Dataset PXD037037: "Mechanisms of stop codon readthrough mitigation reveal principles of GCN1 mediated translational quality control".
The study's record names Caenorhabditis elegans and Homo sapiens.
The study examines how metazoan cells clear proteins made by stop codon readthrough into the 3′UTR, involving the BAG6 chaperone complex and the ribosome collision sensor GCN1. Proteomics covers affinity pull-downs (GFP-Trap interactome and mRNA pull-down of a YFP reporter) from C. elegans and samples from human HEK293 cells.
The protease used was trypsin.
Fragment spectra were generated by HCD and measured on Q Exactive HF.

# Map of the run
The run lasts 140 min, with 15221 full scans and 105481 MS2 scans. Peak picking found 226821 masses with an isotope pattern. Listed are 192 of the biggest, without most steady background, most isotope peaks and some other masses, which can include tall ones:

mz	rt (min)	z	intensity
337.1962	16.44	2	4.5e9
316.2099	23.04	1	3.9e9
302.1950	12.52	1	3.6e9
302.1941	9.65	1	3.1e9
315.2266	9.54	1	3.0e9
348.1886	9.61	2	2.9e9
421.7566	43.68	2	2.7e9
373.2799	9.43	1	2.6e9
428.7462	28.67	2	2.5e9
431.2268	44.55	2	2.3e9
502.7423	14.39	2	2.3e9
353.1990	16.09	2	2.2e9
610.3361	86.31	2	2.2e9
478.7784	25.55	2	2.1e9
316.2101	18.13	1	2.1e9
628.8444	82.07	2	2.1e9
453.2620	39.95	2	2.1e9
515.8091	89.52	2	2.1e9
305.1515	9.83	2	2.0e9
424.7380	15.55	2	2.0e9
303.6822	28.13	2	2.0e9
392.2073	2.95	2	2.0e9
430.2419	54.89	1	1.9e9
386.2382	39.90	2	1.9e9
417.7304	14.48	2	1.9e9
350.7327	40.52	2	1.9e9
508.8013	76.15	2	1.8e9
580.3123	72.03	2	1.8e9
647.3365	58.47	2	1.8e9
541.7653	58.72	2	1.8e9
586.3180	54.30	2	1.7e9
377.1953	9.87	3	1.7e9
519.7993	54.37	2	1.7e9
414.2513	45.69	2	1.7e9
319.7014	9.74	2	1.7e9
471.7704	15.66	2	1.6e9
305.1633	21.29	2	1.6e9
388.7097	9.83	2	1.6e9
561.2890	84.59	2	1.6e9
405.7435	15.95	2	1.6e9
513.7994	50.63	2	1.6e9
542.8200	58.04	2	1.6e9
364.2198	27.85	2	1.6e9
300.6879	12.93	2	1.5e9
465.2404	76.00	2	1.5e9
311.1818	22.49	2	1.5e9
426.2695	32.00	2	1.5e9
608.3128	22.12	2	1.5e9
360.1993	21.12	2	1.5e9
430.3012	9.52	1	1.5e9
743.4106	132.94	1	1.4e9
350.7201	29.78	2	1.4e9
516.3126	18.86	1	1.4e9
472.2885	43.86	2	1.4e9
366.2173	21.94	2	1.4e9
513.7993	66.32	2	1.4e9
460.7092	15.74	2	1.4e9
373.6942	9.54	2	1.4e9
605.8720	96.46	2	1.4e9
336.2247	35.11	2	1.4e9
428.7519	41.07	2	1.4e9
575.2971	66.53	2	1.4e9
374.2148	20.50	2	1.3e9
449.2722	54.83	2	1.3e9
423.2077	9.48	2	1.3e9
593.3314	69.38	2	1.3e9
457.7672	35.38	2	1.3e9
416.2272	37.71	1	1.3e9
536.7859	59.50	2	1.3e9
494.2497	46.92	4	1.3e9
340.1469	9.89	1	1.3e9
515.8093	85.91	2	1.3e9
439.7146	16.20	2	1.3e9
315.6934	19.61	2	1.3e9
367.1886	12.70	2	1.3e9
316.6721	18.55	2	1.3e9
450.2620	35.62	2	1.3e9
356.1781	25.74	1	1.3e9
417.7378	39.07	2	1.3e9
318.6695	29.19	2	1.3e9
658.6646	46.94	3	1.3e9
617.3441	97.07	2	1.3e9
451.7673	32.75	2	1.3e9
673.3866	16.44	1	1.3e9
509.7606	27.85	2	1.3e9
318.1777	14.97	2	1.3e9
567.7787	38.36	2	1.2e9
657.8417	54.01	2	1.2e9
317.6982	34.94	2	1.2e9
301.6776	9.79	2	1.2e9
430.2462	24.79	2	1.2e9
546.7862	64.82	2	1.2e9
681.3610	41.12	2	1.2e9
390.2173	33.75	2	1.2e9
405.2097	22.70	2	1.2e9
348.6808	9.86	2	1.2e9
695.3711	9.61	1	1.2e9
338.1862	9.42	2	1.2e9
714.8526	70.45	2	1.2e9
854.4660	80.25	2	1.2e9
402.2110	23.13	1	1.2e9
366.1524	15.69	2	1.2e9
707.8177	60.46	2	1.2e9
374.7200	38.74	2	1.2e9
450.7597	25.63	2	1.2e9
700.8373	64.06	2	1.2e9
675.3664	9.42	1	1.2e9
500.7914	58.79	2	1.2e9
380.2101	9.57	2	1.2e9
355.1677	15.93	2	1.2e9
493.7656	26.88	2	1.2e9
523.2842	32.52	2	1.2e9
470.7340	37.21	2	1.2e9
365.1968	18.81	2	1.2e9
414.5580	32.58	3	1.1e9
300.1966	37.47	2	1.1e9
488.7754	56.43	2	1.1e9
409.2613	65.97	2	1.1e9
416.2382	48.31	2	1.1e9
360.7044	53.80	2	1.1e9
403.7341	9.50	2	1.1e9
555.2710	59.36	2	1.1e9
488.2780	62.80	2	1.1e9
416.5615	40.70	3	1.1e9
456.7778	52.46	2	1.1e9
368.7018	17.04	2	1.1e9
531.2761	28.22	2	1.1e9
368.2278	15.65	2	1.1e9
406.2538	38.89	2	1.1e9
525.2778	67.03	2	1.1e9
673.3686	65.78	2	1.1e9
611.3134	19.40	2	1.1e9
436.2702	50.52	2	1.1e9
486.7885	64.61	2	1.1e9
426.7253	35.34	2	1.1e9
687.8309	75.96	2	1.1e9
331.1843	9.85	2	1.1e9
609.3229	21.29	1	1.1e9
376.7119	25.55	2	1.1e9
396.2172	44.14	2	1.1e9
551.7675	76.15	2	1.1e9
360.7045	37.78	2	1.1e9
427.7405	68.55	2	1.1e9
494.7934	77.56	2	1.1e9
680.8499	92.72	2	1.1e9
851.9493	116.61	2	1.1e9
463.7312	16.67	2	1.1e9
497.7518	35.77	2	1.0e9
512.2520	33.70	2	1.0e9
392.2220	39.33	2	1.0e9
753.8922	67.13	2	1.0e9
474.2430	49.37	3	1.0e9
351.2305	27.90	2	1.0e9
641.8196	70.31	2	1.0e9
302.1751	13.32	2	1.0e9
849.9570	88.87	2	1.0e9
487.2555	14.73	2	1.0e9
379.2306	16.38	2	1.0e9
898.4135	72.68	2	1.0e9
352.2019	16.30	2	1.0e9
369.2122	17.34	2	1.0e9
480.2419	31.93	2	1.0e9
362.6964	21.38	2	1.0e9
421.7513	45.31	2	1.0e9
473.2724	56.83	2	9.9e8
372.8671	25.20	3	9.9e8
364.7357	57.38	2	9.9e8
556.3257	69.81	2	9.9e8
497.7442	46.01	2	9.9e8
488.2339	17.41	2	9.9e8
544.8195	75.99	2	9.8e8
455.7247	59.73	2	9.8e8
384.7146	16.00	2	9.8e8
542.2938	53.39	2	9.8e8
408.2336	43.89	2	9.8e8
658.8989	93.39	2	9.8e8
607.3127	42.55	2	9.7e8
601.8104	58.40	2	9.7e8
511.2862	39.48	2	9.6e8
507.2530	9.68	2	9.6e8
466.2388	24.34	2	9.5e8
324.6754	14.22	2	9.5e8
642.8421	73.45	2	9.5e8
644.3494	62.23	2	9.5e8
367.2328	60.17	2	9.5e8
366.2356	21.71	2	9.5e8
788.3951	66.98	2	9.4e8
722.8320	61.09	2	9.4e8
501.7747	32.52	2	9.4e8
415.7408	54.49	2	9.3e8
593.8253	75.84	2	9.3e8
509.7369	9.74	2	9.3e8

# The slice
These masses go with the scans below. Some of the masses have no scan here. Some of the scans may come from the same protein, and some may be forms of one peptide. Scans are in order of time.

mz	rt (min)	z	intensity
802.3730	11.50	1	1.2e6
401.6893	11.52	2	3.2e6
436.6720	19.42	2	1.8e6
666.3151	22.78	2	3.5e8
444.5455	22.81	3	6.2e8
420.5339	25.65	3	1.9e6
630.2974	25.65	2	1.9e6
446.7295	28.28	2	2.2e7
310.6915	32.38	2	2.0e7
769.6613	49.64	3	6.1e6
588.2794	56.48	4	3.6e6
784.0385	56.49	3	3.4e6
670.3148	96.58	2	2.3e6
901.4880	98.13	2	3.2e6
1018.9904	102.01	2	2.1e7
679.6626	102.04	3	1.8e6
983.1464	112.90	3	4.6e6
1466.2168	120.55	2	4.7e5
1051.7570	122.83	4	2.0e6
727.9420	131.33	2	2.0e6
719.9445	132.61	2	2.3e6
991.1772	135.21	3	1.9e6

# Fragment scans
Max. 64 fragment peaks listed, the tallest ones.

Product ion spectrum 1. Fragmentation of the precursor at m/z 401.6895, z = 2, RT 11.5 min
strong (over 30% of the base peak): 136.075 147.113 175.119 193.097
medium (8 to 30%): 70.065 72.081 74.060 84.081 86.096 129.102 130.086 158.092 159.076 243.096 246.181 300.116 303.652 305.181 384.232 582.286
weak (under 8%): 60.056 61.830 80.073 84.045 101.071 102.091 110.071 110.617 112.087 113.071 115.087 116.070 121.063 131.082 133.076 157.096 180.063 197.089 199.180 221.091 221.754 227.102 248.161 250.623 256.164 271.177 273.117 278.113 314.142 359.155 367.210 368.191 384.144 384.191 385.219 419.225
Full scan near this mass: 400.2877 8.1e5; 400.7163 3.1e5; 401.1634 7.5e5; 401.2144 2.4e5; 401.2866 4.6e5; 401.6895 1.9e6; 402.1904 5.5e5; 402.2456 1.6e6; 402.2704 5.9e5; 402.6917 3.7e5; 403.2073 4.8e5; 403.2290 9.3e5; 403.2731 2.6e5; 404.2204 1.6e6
Fragment ions: y1 147.113 | y2 248.161 | y3 305.181 | y4 419.225 | y5 582.286 | b2 221.091 | y1-H2O 129.102 | y1-NH3 130.086 | a2 193.097 | int. NGT 273.117 | Imm-T 74.060 | Imm-K-NH3 84.081 | Imm-Y 136.075
ID: GYYNGTK - 99%
Protein: Peptidyl-prolyl cis-trans isomerase-like 1 (PPIL1, Q9Y3C6, Homo sapiens)

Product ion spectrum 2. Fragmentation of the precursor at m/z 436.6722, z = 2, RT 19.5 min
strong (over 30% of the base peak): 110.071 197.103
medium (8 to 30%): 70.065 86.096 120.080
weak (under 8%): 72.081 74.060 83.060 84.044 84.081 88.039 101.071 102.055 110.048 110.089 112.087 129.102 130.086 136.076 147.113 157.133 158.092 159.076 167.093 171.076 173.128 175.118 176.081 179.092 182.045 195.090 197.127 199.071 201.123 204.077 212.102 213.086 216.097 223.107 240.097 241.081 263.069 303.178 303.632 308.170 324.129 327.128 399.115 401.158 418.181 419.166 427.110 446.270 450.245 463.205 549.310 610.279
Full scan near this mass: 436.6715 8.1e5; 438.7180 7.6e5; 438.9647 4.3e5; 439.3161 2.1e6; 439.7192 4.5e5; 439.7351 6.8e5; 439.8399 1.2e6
Fragment ions: y1 175.118 | y3 303.178 | y4 463.205 | y5 610.279 | b2 263.069 | y1-NH3 158.092 | b2-CH4SO 199.071 | a1 88.039 | Imm-R-NH3 112.087 | Imm-F 120.080
ID: DM(+15.99)FC(+57.02)AGR - 90%
Protein: T-complex protein 1 subunit eta (CCT7, Q99832, Homo sapiens)

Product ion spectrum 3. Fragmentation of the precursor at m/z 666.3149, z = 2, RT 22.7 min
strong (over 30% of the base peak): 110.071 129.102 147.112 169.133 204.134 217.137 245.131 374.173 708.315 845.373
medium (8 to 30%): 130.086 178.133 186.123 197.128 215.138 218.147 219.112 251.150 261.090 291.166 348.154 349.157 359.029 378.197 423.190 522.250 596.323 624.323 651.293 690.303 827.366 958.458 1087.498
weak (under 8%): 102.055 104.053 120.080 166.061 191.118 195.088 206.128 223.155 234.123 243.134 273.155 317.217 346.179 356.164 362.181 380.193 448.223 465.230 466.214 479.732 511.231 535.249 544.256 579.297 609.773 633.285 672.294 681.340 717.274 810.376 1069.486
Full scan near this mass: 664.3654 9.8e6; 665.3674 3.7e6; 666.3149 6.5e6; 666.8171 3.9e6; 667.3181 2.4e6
Fragment ions: y1 147.112 | y2 204.134 | y3 291.166 | y4 378.197 | y5 465.230 | y6 522.250 | y7 651.293 | y8 708.315 | y9 845.373 | y9++ 423.190 | y10 958.458 | y10++ 479.732 | y11 1087.498 | y11++ 544.256 | y12++ 609.773 | b2 245.131 | b3 374.173 | b6 681.340 | b7 810.376 | y1-H2O 129.102 | y1-NH3 130.086 | y2-H2O 186.123 | y3-H2O 273.155 | y7-H2O 633.285 | y8-H2O 690.303 | y9-H2O 827.366 | y11-H2O 1069.486 | y11-H2O++ 535.249 | b3-H2O 356.164 | a2 217.137 | a3 346.179 | int. HG 195.088 | int. EL-CO 215.138 | int. LH-CO 223.155 | int. EL 243.134 | int. LH 251.150 | int. ME 261.090 | int. ELH-H2O 362.181 | int. ELH 380.193 | int. MELH 511.231 | Imm-E 102.055 | Imm-M 104.053 | Imm-H 110.071
ID: LMELHGEGSSSGK - 99%
Protein: Small ribosomal subunit protein eS1 (RPS3A, P61247, Homo sapiens)

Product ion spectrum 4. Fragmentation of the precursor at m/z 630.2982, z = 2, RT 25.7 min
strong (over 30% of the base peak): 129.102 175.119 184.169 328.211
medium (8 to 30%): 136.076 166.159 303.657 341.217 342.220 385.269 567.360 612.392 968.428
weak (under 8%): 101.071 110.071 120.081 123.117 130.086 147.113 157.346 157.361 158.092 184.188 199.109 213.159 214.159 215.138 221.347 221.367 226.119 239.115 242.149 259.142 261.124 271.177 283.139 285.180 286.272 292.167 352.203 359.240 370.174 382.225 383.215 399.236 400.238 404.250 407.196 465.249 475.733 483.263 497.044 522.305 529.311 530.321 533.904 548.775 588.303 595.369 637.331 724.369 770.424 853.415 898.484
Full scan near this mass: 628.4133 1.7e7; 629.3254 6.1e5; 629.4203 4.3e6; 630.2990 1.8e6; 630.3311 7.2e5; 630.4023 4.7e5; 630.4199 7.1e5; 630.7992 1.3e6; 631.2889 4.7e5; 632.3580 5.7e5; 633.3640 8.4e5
Fragment ions: y1 175.119 | y3 359.240 | y4 522.305 | y5 637.331 | y6 724.369 | y7 853.415 | y8 968.428 | y9++ 548.775 | b2 292.167 | b3 407.196 | y1-NH3 158.092 | y2-NH3 271.177 | y3-NH3 342.220 | Imm-Y 136.076
ID: YKDESDYALR - 99%
Protein: Protein SPT2 homolog (SPTY2D1, Q68D10, Homo sapiens)

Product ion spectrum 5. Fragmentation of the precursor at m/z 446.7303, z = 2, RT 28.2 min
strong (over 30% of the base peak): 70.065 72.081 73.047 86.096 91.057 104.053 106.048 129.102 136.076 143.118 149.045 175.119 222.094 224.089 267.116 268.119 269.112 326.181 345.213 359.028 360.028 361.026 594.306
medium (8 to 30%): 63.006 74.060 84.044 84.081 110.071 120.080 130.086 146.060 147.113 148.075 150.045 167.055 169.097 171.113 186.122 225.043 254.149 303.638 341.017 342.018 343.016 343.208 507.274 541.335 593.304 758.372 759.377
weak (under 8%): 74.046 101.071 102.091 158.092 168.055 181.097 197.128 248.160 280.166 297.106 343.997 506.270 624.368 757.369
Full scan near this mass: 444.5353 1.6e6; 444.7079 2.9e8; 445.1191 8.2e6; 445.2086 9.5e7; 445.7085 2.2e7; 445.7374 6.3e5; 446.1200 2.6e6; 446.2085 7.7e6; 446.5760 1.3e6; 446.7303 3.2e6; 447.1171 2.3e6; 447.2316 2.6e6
Fragment ions: -
ID: not identified

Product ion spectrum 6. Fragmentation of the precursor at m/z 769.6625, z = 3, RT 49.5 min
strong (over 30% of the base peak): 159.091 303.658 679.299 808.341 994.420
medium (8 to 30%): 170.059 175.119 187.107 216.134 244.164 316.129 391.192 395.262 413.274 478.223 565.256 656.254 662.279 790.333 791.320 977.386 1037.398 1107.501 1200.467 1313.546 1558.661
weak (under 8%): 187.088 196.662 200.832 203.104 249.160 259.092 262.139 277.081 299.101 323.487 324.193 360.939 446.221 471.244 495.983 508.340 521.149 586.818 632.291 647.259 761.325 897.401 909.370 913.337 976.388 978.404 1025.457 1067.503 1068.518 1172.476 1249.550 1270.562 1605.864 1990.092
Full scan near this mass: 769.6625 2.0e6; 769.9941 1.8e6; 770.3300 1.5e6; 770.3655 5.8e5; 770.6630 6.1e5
Fragment ions: y1 175.119 | y3 391.192 | y4 478.223 | y5 565.256 | y6 679.299 | y7 808.341 | y8 994.420 | y9 1107.501 | y10 1270.562 | b2 216.134 | b4 446.221 | b6 632.291 | b9 1037.398 | b10 1200.467 | b11 1313.546 | y6-NH3 662.279 | y7-H2O 790.333 | y7-NH3 791.320 | y8-NH3 977.386 | b11-CH4SO 1249.550 | a10 1172.476 | int. EE 259.092 | int. WE 316.129 | int. DM(+15.99)EE 521.149 | Imm-W 159.091
ID: SKTEADM(+15.99)EEYIWENSSSER - 99%
Protein: Small ribosomal subunit protein mS35 (MRPS35, P82673, Homo sapiens)

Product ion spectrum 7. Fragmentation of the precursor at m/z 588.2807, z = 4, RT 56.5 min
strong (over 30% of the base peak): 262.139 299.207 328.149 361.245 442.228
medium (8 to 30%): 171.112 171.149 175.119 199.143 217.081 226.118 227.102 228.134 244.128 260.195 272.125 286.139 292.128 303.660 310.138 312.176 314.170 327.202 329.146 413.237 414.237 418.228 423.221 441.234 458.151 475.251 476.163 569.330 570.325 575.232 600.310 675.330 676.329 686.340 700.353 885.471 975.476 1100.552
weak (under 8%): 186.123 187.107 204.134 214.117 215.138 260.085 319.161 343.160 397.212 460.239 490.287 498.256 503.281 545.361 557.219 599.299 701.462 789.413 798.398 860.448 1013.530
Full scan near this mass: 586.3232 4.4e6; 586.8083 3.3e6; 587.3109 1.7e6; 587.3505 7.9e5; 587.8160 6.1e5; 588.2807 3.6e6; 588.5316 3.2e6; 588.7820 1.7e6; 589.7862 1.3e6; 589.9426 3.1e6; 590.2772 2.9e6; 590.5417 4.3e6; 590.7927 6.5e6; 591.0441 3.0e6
Fragment ions: y1 175.119 | y2 312.176 | y3 498.256 | y4 599.299 | y5 700.353 | y6 885.471 | y7 1013.530 | y8 1100.552 | y9++ 600.310 | y11++ 686.340 | b3 260.085 | b5 476.163 | b6 575.232 | y13-NH3++ 798.398 | b5-H2O 458.151 | b6-H2O 557.219
ID: SGDSEVYQLGDVSQK(+57.02)TTWHR - 90%
Protein: Single-stranded DNA-binding protein, mitochondrial (SSBP1, Q04837, Homo sapiens)

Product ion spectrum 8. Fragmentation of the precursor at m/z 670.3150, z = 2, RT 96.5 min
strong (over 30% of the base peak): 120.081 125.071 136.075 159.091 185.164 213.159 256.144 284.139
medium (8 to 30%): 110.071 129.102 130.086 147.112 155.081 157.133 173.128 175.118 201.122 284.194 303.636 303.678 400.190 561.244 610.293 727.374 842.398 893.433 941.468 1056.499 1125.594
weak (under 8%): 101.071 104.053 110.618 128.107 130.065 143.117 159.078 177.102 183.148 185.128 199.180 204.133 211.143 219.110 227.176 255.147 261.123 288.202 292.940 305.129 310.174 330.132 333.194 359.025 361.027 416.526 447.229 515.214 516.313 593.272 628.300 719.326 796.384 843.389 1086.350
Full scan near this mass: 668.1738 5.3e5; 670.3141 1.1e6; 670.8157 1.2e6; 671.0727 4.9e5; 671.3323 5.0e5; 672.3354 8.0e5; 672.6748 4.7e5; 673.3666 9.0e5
Fragment ions: y1 147.112 | y2 333.194 | y3 447.229 | y4 610.293 | y5 796.384 | y6 893.433 | y7 1056.499 | b2 284.139 | y1-H2O 129.102 | y1-NH3 130.086 | y4-NH3 593.272 | a2 256.144 | int. PWYN 561.244 | Imm-Y 136.075 | Imm-W 159.091
ID: PWYPWYNWK - 99%
Protein: Small ribosomal subunit protein mS40 (MRPS18B, Q9Y676, Homo sapiens)

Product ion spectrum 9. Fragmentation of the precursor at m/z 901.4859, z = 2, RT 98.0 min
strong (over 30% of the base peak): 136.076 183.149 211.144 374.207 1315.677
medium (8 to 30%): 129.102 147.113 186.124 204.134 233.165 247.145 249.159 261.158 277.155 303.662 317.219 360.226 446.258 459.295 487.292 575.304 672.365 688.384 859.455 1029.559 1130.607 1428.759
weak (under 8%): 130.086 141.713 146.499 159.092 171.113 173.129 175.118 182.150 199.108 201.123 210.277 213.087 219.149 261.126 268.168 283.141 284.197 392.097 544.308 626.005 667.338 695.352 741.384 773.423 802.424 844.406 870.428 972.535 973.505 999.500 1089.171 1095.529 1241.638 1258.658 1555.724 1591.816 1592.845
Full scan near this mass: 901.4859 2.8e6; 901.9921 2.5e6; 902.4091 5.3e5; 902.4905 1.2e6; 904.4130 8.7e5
Fragment ions: y1 147.113 | y2 204.134 | y3 317.219 | y4 446.258 | y5 575.304 | y6 688.384 | y7 802.424 | y8 859.455 | y9 972.535 | y10 1029.559 | y11 1130.607 | y12 1258.658 | y13 1315.677 | y14 1428.759 | y15 1591.816 | b2 211.144 | b3 374.207 | b4 487.292 | b5 544.308 | b6 672.365 | b7 773.423 | y1-H2O 129.102 | y1-NH3 130.086 | y2-H2O 186.124 | y12-NH3 1241.638 | a2 183.149 | a4 459.295 | int. LG 171.113 | int. LY-CO 249.159 | int. LY 277.155 | Imm-Y 136.076
ID: PLYLGQTGLGNIEELGK - 99%
Protein: Chondroitin sulfate synthase 3 (CHSY3, Q70JA7, Homo sapiens)

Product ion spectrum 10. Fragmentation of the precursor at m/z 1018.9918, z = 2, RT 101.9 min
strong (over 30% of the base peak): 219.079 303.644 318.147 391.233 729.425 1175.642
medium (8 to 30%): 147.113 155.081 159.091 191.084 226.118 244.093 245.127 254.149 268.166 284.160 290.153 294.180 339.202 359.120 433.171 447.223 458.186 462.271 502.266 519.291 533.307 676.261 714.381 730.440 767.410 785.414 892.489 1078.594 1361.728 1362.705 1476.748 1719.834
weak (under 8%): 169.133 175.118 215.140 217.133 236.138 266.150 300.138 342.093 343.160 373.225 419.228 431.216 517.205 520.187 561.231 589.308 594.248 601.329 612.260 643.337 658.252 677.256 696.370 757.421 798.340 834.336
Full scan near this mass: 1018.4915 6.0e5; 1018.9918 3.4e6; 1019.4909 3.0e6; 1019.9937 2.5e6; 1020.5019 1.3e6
Fragment ions: y1 147.113 | y2 294.180 | y3 391.233 | y4 462.271 | y5 533.307 | y7 729.425 | y8 892.489 | y10 1078.594 | y11 1175.642 | y12 1361.728 | y13 1476.748 | y15 1719.834 | b2 219.079 | b3 318.147 | b4 433.171 | b5 561.231 | b6 676.261 | y3-H2O 373.225 | b2-CH4SO 155.081 | b3-CH4SO 254.149 | b3-H2O 300.138 | b6-CH4SO 612.260 | b6-H2O 658.252 | b7-CH4SO 798.340 | a2 191.084 | a3 290.153 | int. PF-CO 217.133 | int. DQ 244.093 | int. PF 245.127 | int. PSV-H2O 266.150 | int. PVA 268.166 | int. PSV 284.160 | int. PVAA 339.202 | int. VDQ 343.160 | int. DQD 359.120 | int. PSVY 447.223 | int. VDQD 458.186 | Imm-W 159.091
ID: M(+15.99)AVDQDWPSVYPVAAPFK - 99%
Protein: Small ribosomal subunit protein mS35 (MRPS35, P82673, Homo sapiens)

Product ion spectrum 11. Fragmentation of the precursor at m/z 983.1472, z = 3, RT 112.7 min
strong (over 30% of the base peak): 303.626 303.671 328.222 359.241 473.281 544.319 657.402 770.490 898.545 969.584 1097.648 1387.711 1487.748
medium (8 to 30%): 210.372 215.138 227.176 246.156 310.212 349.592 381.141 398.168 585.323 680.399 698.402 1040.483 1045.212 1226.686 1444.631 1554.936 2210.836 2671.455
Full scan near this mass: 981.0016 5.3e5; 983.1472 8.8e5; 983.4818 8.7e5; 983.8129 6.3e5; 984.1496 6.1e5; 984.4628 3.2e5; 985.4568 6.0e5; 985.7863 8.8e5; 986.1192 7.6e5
Fragment ions: y2 246.156 | y3 359.241 | y4 473.281 | y5 544.319 | y6 657.402 | y7 770.490 | y8 898.545 | y9 969.584 | y10 1097.648 | y11 1226.686 | y13 1487.748 | b2 227.176 | b3 328.222 | b6 698.402 | b3-H2O 310.212 | b6-H2O 680.399 | int. LT 215.138 | int. PQGD 398.168
ID: LLTLEQPQGDSMM(+15.99)TC(+57.02)EQAQLLANLAR - 60%; alternatively LLTLEQPQGDSM(+15.99)MTC(+57.02)EQAQLLANLAR - 40%
Same sequence; the site is what is uncertain.
Protein: Catechol O-methyltransferase domain-containing protein 1 (COMTD1, Q86VU5, Homo sapiens)

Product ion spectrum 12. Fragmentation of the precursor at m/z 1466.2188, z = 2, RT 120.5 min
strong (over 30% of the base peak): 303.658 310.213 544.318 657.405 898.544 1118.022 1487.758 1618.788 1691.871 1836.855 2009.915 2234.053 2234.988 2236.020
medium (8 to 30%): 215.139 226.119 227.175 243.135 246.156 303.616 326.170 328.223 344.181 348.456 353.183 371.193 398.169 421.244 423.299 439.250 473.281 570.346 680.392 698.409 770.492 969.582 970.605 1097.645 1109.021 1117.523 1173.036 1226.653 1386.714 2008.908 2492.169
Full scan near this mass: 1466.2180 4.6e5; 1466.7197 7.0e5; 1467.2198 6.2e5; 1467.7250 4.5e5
Fragment ions: y2 246.156 | y4 473.281 | y5 544.318 | y6 657.405 | y7 770.492 | y8 898.544 | y9 969.582 | y10 1097.645 | y12 1386.714 | y13 1487.758 | y14 1618.788 | y16 1836.855 | y18 2008.908 | y20 2234.053 | y20++ 1117.523 | b2 227.175 | b3 328.223 | b5 570.346 | b6 698.409 | y20-NH3++ 1109.021 | y21-NH3++ 1173.036 | b3-H2O 310.213 | b4-H2O 423.299 | b6-H2O 680.392 | int. LT 215.139 | int. QP 226.119 | int. LE 243.135 | int. TLE-H2O 326.170 | int. TLE 344.181 | int. LEQ-H2O 353.183 | int. LEQ 371.193 | int. PQGD 398.169 | y20++ iso1 1118.022 | y18 iso1 2009.915
ID: LLTLEQPQGDSMMTC(+57.02)EQAQLLANLAR - 99%
Protein: Catechol O-methyltransferase domain-containing protein 1 (COMTD1, Q86VU5, Homo sapiens)

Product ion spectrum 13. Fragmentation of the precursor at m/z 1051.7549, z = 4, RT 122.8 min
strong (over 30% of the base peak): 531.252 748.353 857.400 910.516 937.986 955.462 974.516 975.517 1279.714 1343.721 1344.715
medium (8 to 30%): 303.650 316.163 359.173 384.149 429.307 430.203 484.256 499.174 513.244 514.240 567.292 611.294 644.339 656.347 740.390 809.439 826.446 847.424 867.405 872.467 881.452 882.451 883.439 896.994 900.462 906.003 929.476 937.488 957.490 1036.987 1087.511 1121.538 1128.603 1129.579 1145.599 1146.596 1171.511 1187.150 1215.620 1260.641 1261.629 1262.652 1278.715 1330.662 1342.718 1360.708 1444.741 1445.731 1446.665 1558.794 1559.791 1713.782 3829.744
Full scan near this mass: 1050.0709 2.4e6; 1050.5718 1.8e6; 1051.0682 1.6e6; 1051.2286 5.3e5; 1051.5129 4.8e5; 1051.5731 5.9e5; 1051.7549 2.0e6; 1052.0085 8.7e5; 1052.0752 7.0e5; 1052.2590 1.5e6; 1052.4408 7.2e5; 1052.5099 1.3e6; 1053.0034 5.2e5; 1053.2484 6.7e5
Fragment ions: y4 611.294 | y5 748.353 | y6 847.424 | y9 1128.603 | y10 1215.620 | y11 1330.662 | y15 1713.782 | y15++ 857.400 | y17++ 955.462 | y18++ 1036.987 | y19++ 1087.511 | b3 359.173 | b6 656.347 | b8 826.446 | int. PGND 384.149 | int. PGNDD 499.174
ID: MNIPTVGIVDTNC(+57.02)NP(+15.99)C(+57.02)LITYPVPGNDDSPLAVHLYC(+57.02)R with an M+2 precursor - 85%
Protein: Small ribosomal subunit protein uS2m (MRPS2, Q9Y399, Homo sapiens)

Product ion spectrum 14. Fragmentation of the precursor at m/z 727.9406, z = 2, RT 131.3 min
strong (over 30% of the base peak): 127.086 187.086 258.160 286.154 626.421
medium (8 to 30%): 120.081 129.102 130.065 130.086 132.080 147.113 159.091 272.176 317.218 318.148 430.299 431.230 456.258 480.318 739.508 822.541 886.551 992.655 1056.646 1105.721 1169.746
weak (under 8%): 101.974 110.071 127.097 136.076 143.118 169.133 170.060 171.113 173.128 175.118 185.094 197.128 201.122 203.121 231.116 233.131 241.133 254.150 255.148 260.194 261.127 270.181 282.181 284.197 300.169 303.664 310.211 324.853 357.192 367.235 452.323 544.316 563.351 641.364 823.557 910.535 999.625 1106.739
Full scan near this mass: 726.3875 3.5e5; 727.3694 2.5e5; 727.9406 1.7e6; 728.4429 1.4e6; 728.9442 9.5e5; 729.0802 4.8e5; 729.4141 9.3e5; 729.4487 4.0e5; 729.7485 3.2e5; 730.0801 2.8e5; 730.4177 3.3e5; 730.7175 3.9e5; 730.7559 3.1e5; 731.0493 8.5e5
Fragment ions: y1 147.113 | y2 260.194 | y3 317.218 | y4 430.299 | y6 626.421 | y7 739.508 | y8 886.551 | y9 999.625 | y10 1056.646 | y11 1169.746 | b2 286.154 | b4 456.258 | y1-H2O 129.102 | y1-NH3 130.086 | y8-CH4SO 822.541 | a2 258.160 | int. LG-CO 143.118 | int. PV-CO 169.133 | int. LG 171.113 | int. PV 197.128 | int. IM(+15.99)-CO 233.131 | int. IM(+15.99) 261.127 | int. VLG 270.181 | int. WL-CO 272.176 | int. LGI 284.197 | int. WL 300.169 | int. LPV 310.211 | int. GIM(+15.99) 318.148 | int. WLG 357.192 | int. PVLG 367.235 | int. LGIM(+15.99) 431.230 | int. PVLGI 480.318 | Imm-W 159.091
ID: VWLGIM(+15.99)LPVLGIK - 99%
Protein: Transmembrane protein 214 (TMEM214, Q6NUQ4, Homo sapiens)

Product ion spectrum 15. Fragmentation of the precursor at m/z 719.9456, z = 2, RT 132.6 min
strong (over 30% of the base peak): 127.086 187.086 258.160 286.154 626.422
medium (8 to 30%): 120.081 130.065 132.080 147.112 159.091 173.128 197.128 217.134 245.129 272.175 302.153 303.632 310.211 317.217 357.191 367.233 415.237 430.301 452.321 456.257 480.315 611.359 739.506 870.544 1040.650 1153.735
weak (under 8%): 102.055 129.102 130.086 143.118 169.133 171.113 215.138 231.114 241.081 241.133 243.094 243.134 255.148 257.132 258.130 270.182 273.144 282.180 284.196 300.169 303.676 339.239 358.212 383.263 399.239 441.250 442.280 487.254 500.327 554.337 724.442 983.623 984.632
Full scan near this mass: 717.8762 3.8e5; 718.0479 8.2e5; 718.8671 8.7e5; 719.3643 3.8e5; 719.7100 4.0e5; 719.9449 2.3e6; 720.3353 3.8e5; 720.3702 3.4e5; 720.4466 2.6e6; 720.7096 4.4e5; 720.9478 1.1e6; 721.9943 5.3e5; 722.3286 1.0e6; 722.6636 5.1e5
Against scan 14, the neutral mass is about 15.99 Da lighter. Shared peaks include scan 14's b2, b4, y1, y3, y4, y6 and y7. Shifted by that mass: that scan's y8 to 870.544, y9 to 983.623, y10 to 1040.650, y11 to 1153.735.
Fragment ions: y1 147.112 | y3 317.217 | y4 430.301 | y6 626.422 | y7 739.506 | y8 870.544 | y9 983.623 | y10 1040.650 | y11 1153.735 | b2 286.154 | b3 399.239 | b4 456.257 | y1-H2O 129.102 | y1-NH3 130.086 | a2 258.160 | int. LG-CO 143.118 | int. PV-CO 169.133 | int. LG 171.113 | int. PV 197.128 | int. IM-CO 217.134 | int. IM 245.129 | int. VLG 270.182 | int. WL-CO 272.175 | int. LGI 284.196 | int. WL 300.169 | int. GIM 302.153 | int. LPV 310.211 | int. WLG 357.191 | int. IML 358.212 | int. PVLG 367.233 | int. VLGI 383.263 | int. LGIM 415.237 | int. MLPV 441.250 | int. PVLGI 480.315 | Imm-W 159.091 | y9 iso1 984.632
ID: VWLGIMLPVLGIK - 99%
Protein: Transmembrane protein 214 (TMEM214, Q6NUQ4, Homo sapiens)

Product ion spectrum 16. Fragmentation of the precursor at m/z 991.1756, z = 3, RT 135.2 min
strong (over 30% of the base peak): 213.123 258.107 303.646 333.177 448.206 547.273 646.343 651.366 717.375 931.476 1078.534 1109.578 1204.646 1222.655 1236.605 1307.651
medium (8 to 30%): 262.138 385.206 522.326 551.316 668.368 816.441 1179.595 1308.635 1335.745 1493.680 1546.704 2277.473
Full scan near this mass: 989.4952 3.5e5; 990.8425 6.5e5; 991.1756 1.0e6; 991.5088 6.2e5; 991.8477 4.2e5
Fragment ions: y2 262.138 | y3 333.177 | y4 448.206 | y5 547.273 | y6 646.343 | y7 717.375 | y8 816.441 | y9 931.476 | y10 1078.534 | y11 1179.595 | y12 1236.605 | y13 1307.651 | y26-NH3++ 1308.635 | b24-NH3++ 1204.646 | int. AGE 258.107 | int. DVAV 385.206
ID: LKPALETLDELLAAGEAGTFDVAVVDADK - 90%
Protein: Catechol O-methyltransferase domain-containing protein 1 (COMTD1, Q86VU5, Homo sapiens)

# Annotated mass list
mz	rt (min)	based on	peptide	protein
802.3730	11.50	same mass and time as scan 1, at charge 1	GYYNGTK	PPIL1
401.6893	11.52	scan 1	GYYNGTK	PPIL1
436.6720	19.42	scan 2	DM(+15.99)FC(+57.02)AGR	CCT7
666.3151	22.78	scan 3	LMELHGEGSSSGK	RPS3A
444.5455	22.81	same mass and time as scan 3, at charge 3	LMELHGEGSSSGK	RPS3A
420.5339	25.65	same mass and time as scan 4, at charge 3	YKDESDYALR	SPTY2D1
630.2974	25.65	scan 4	YKDESDYALR	SPTY2D1
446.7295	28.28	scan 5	not assigned	-
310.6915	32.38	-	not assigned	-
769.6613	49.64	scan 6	SKTEADM(+15.99)EEYIWENSSSER	MRPS35
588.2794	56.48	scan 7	SGDSEVYQLGDVSQK(+57.02)TTWHR	SSBP1
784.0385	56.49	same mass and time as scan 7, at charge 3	SGDSEVYQLGDVSQK(+57.02)TTWHR	SSBP1
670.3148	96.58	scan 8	PWYPWYNWK	MRPS18B
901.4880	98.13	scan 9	PLYLGQTGLGNIEELGK	CHSY3
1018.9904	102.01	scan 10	M(+15.99)AVDQDWPSVYPVAAPFK	MRPS35
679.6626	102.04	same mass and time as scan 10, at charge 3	M(+15.99)AVDQDWPSVYPVAAPFK	MRPS35
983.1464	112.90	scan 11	LLTLEQPQGDSMM(+15.99)TC(+57.02)EQAQLLANLAR (site uncertain)	COMTD1
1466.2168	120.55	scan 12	LLTLEQPQGDSMMTC(+57.02)EQAQLLANLAR	COMTD1
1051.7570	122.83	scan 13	MNIPTVGIVDTNC(+57.02)NP(+15.99)C(+57.02)LITYPVPGNDDSPLAVHLYC(+57.02)R with an M+2 precursor	MRPS2
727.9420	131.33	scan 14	VWLGIM(+15.99)LPVLGIK	TMEM214
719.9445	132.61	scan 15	VWLGIMLPVLGIK	TMEM214
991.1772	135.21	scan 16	LKPALETLDELLAAGEAGTFDVAVVDADK	COMTD1

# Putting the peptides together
- Scans 6 and 10: 2 peptides of Small ribosomal subunit protein mS35 (MRPS35, P82673, Homo sapiens). These scans cover residues 60-77 and 242-260 of its 323 residues.
- Scans 11, 12 and 16: 2 peptides of Catechol O-methyltransferase domain-containing protein 1 (COMTD1, Q86VU5, Homo sapiens). These scans cover residues 74-99 and 160-188 of its 262 residues.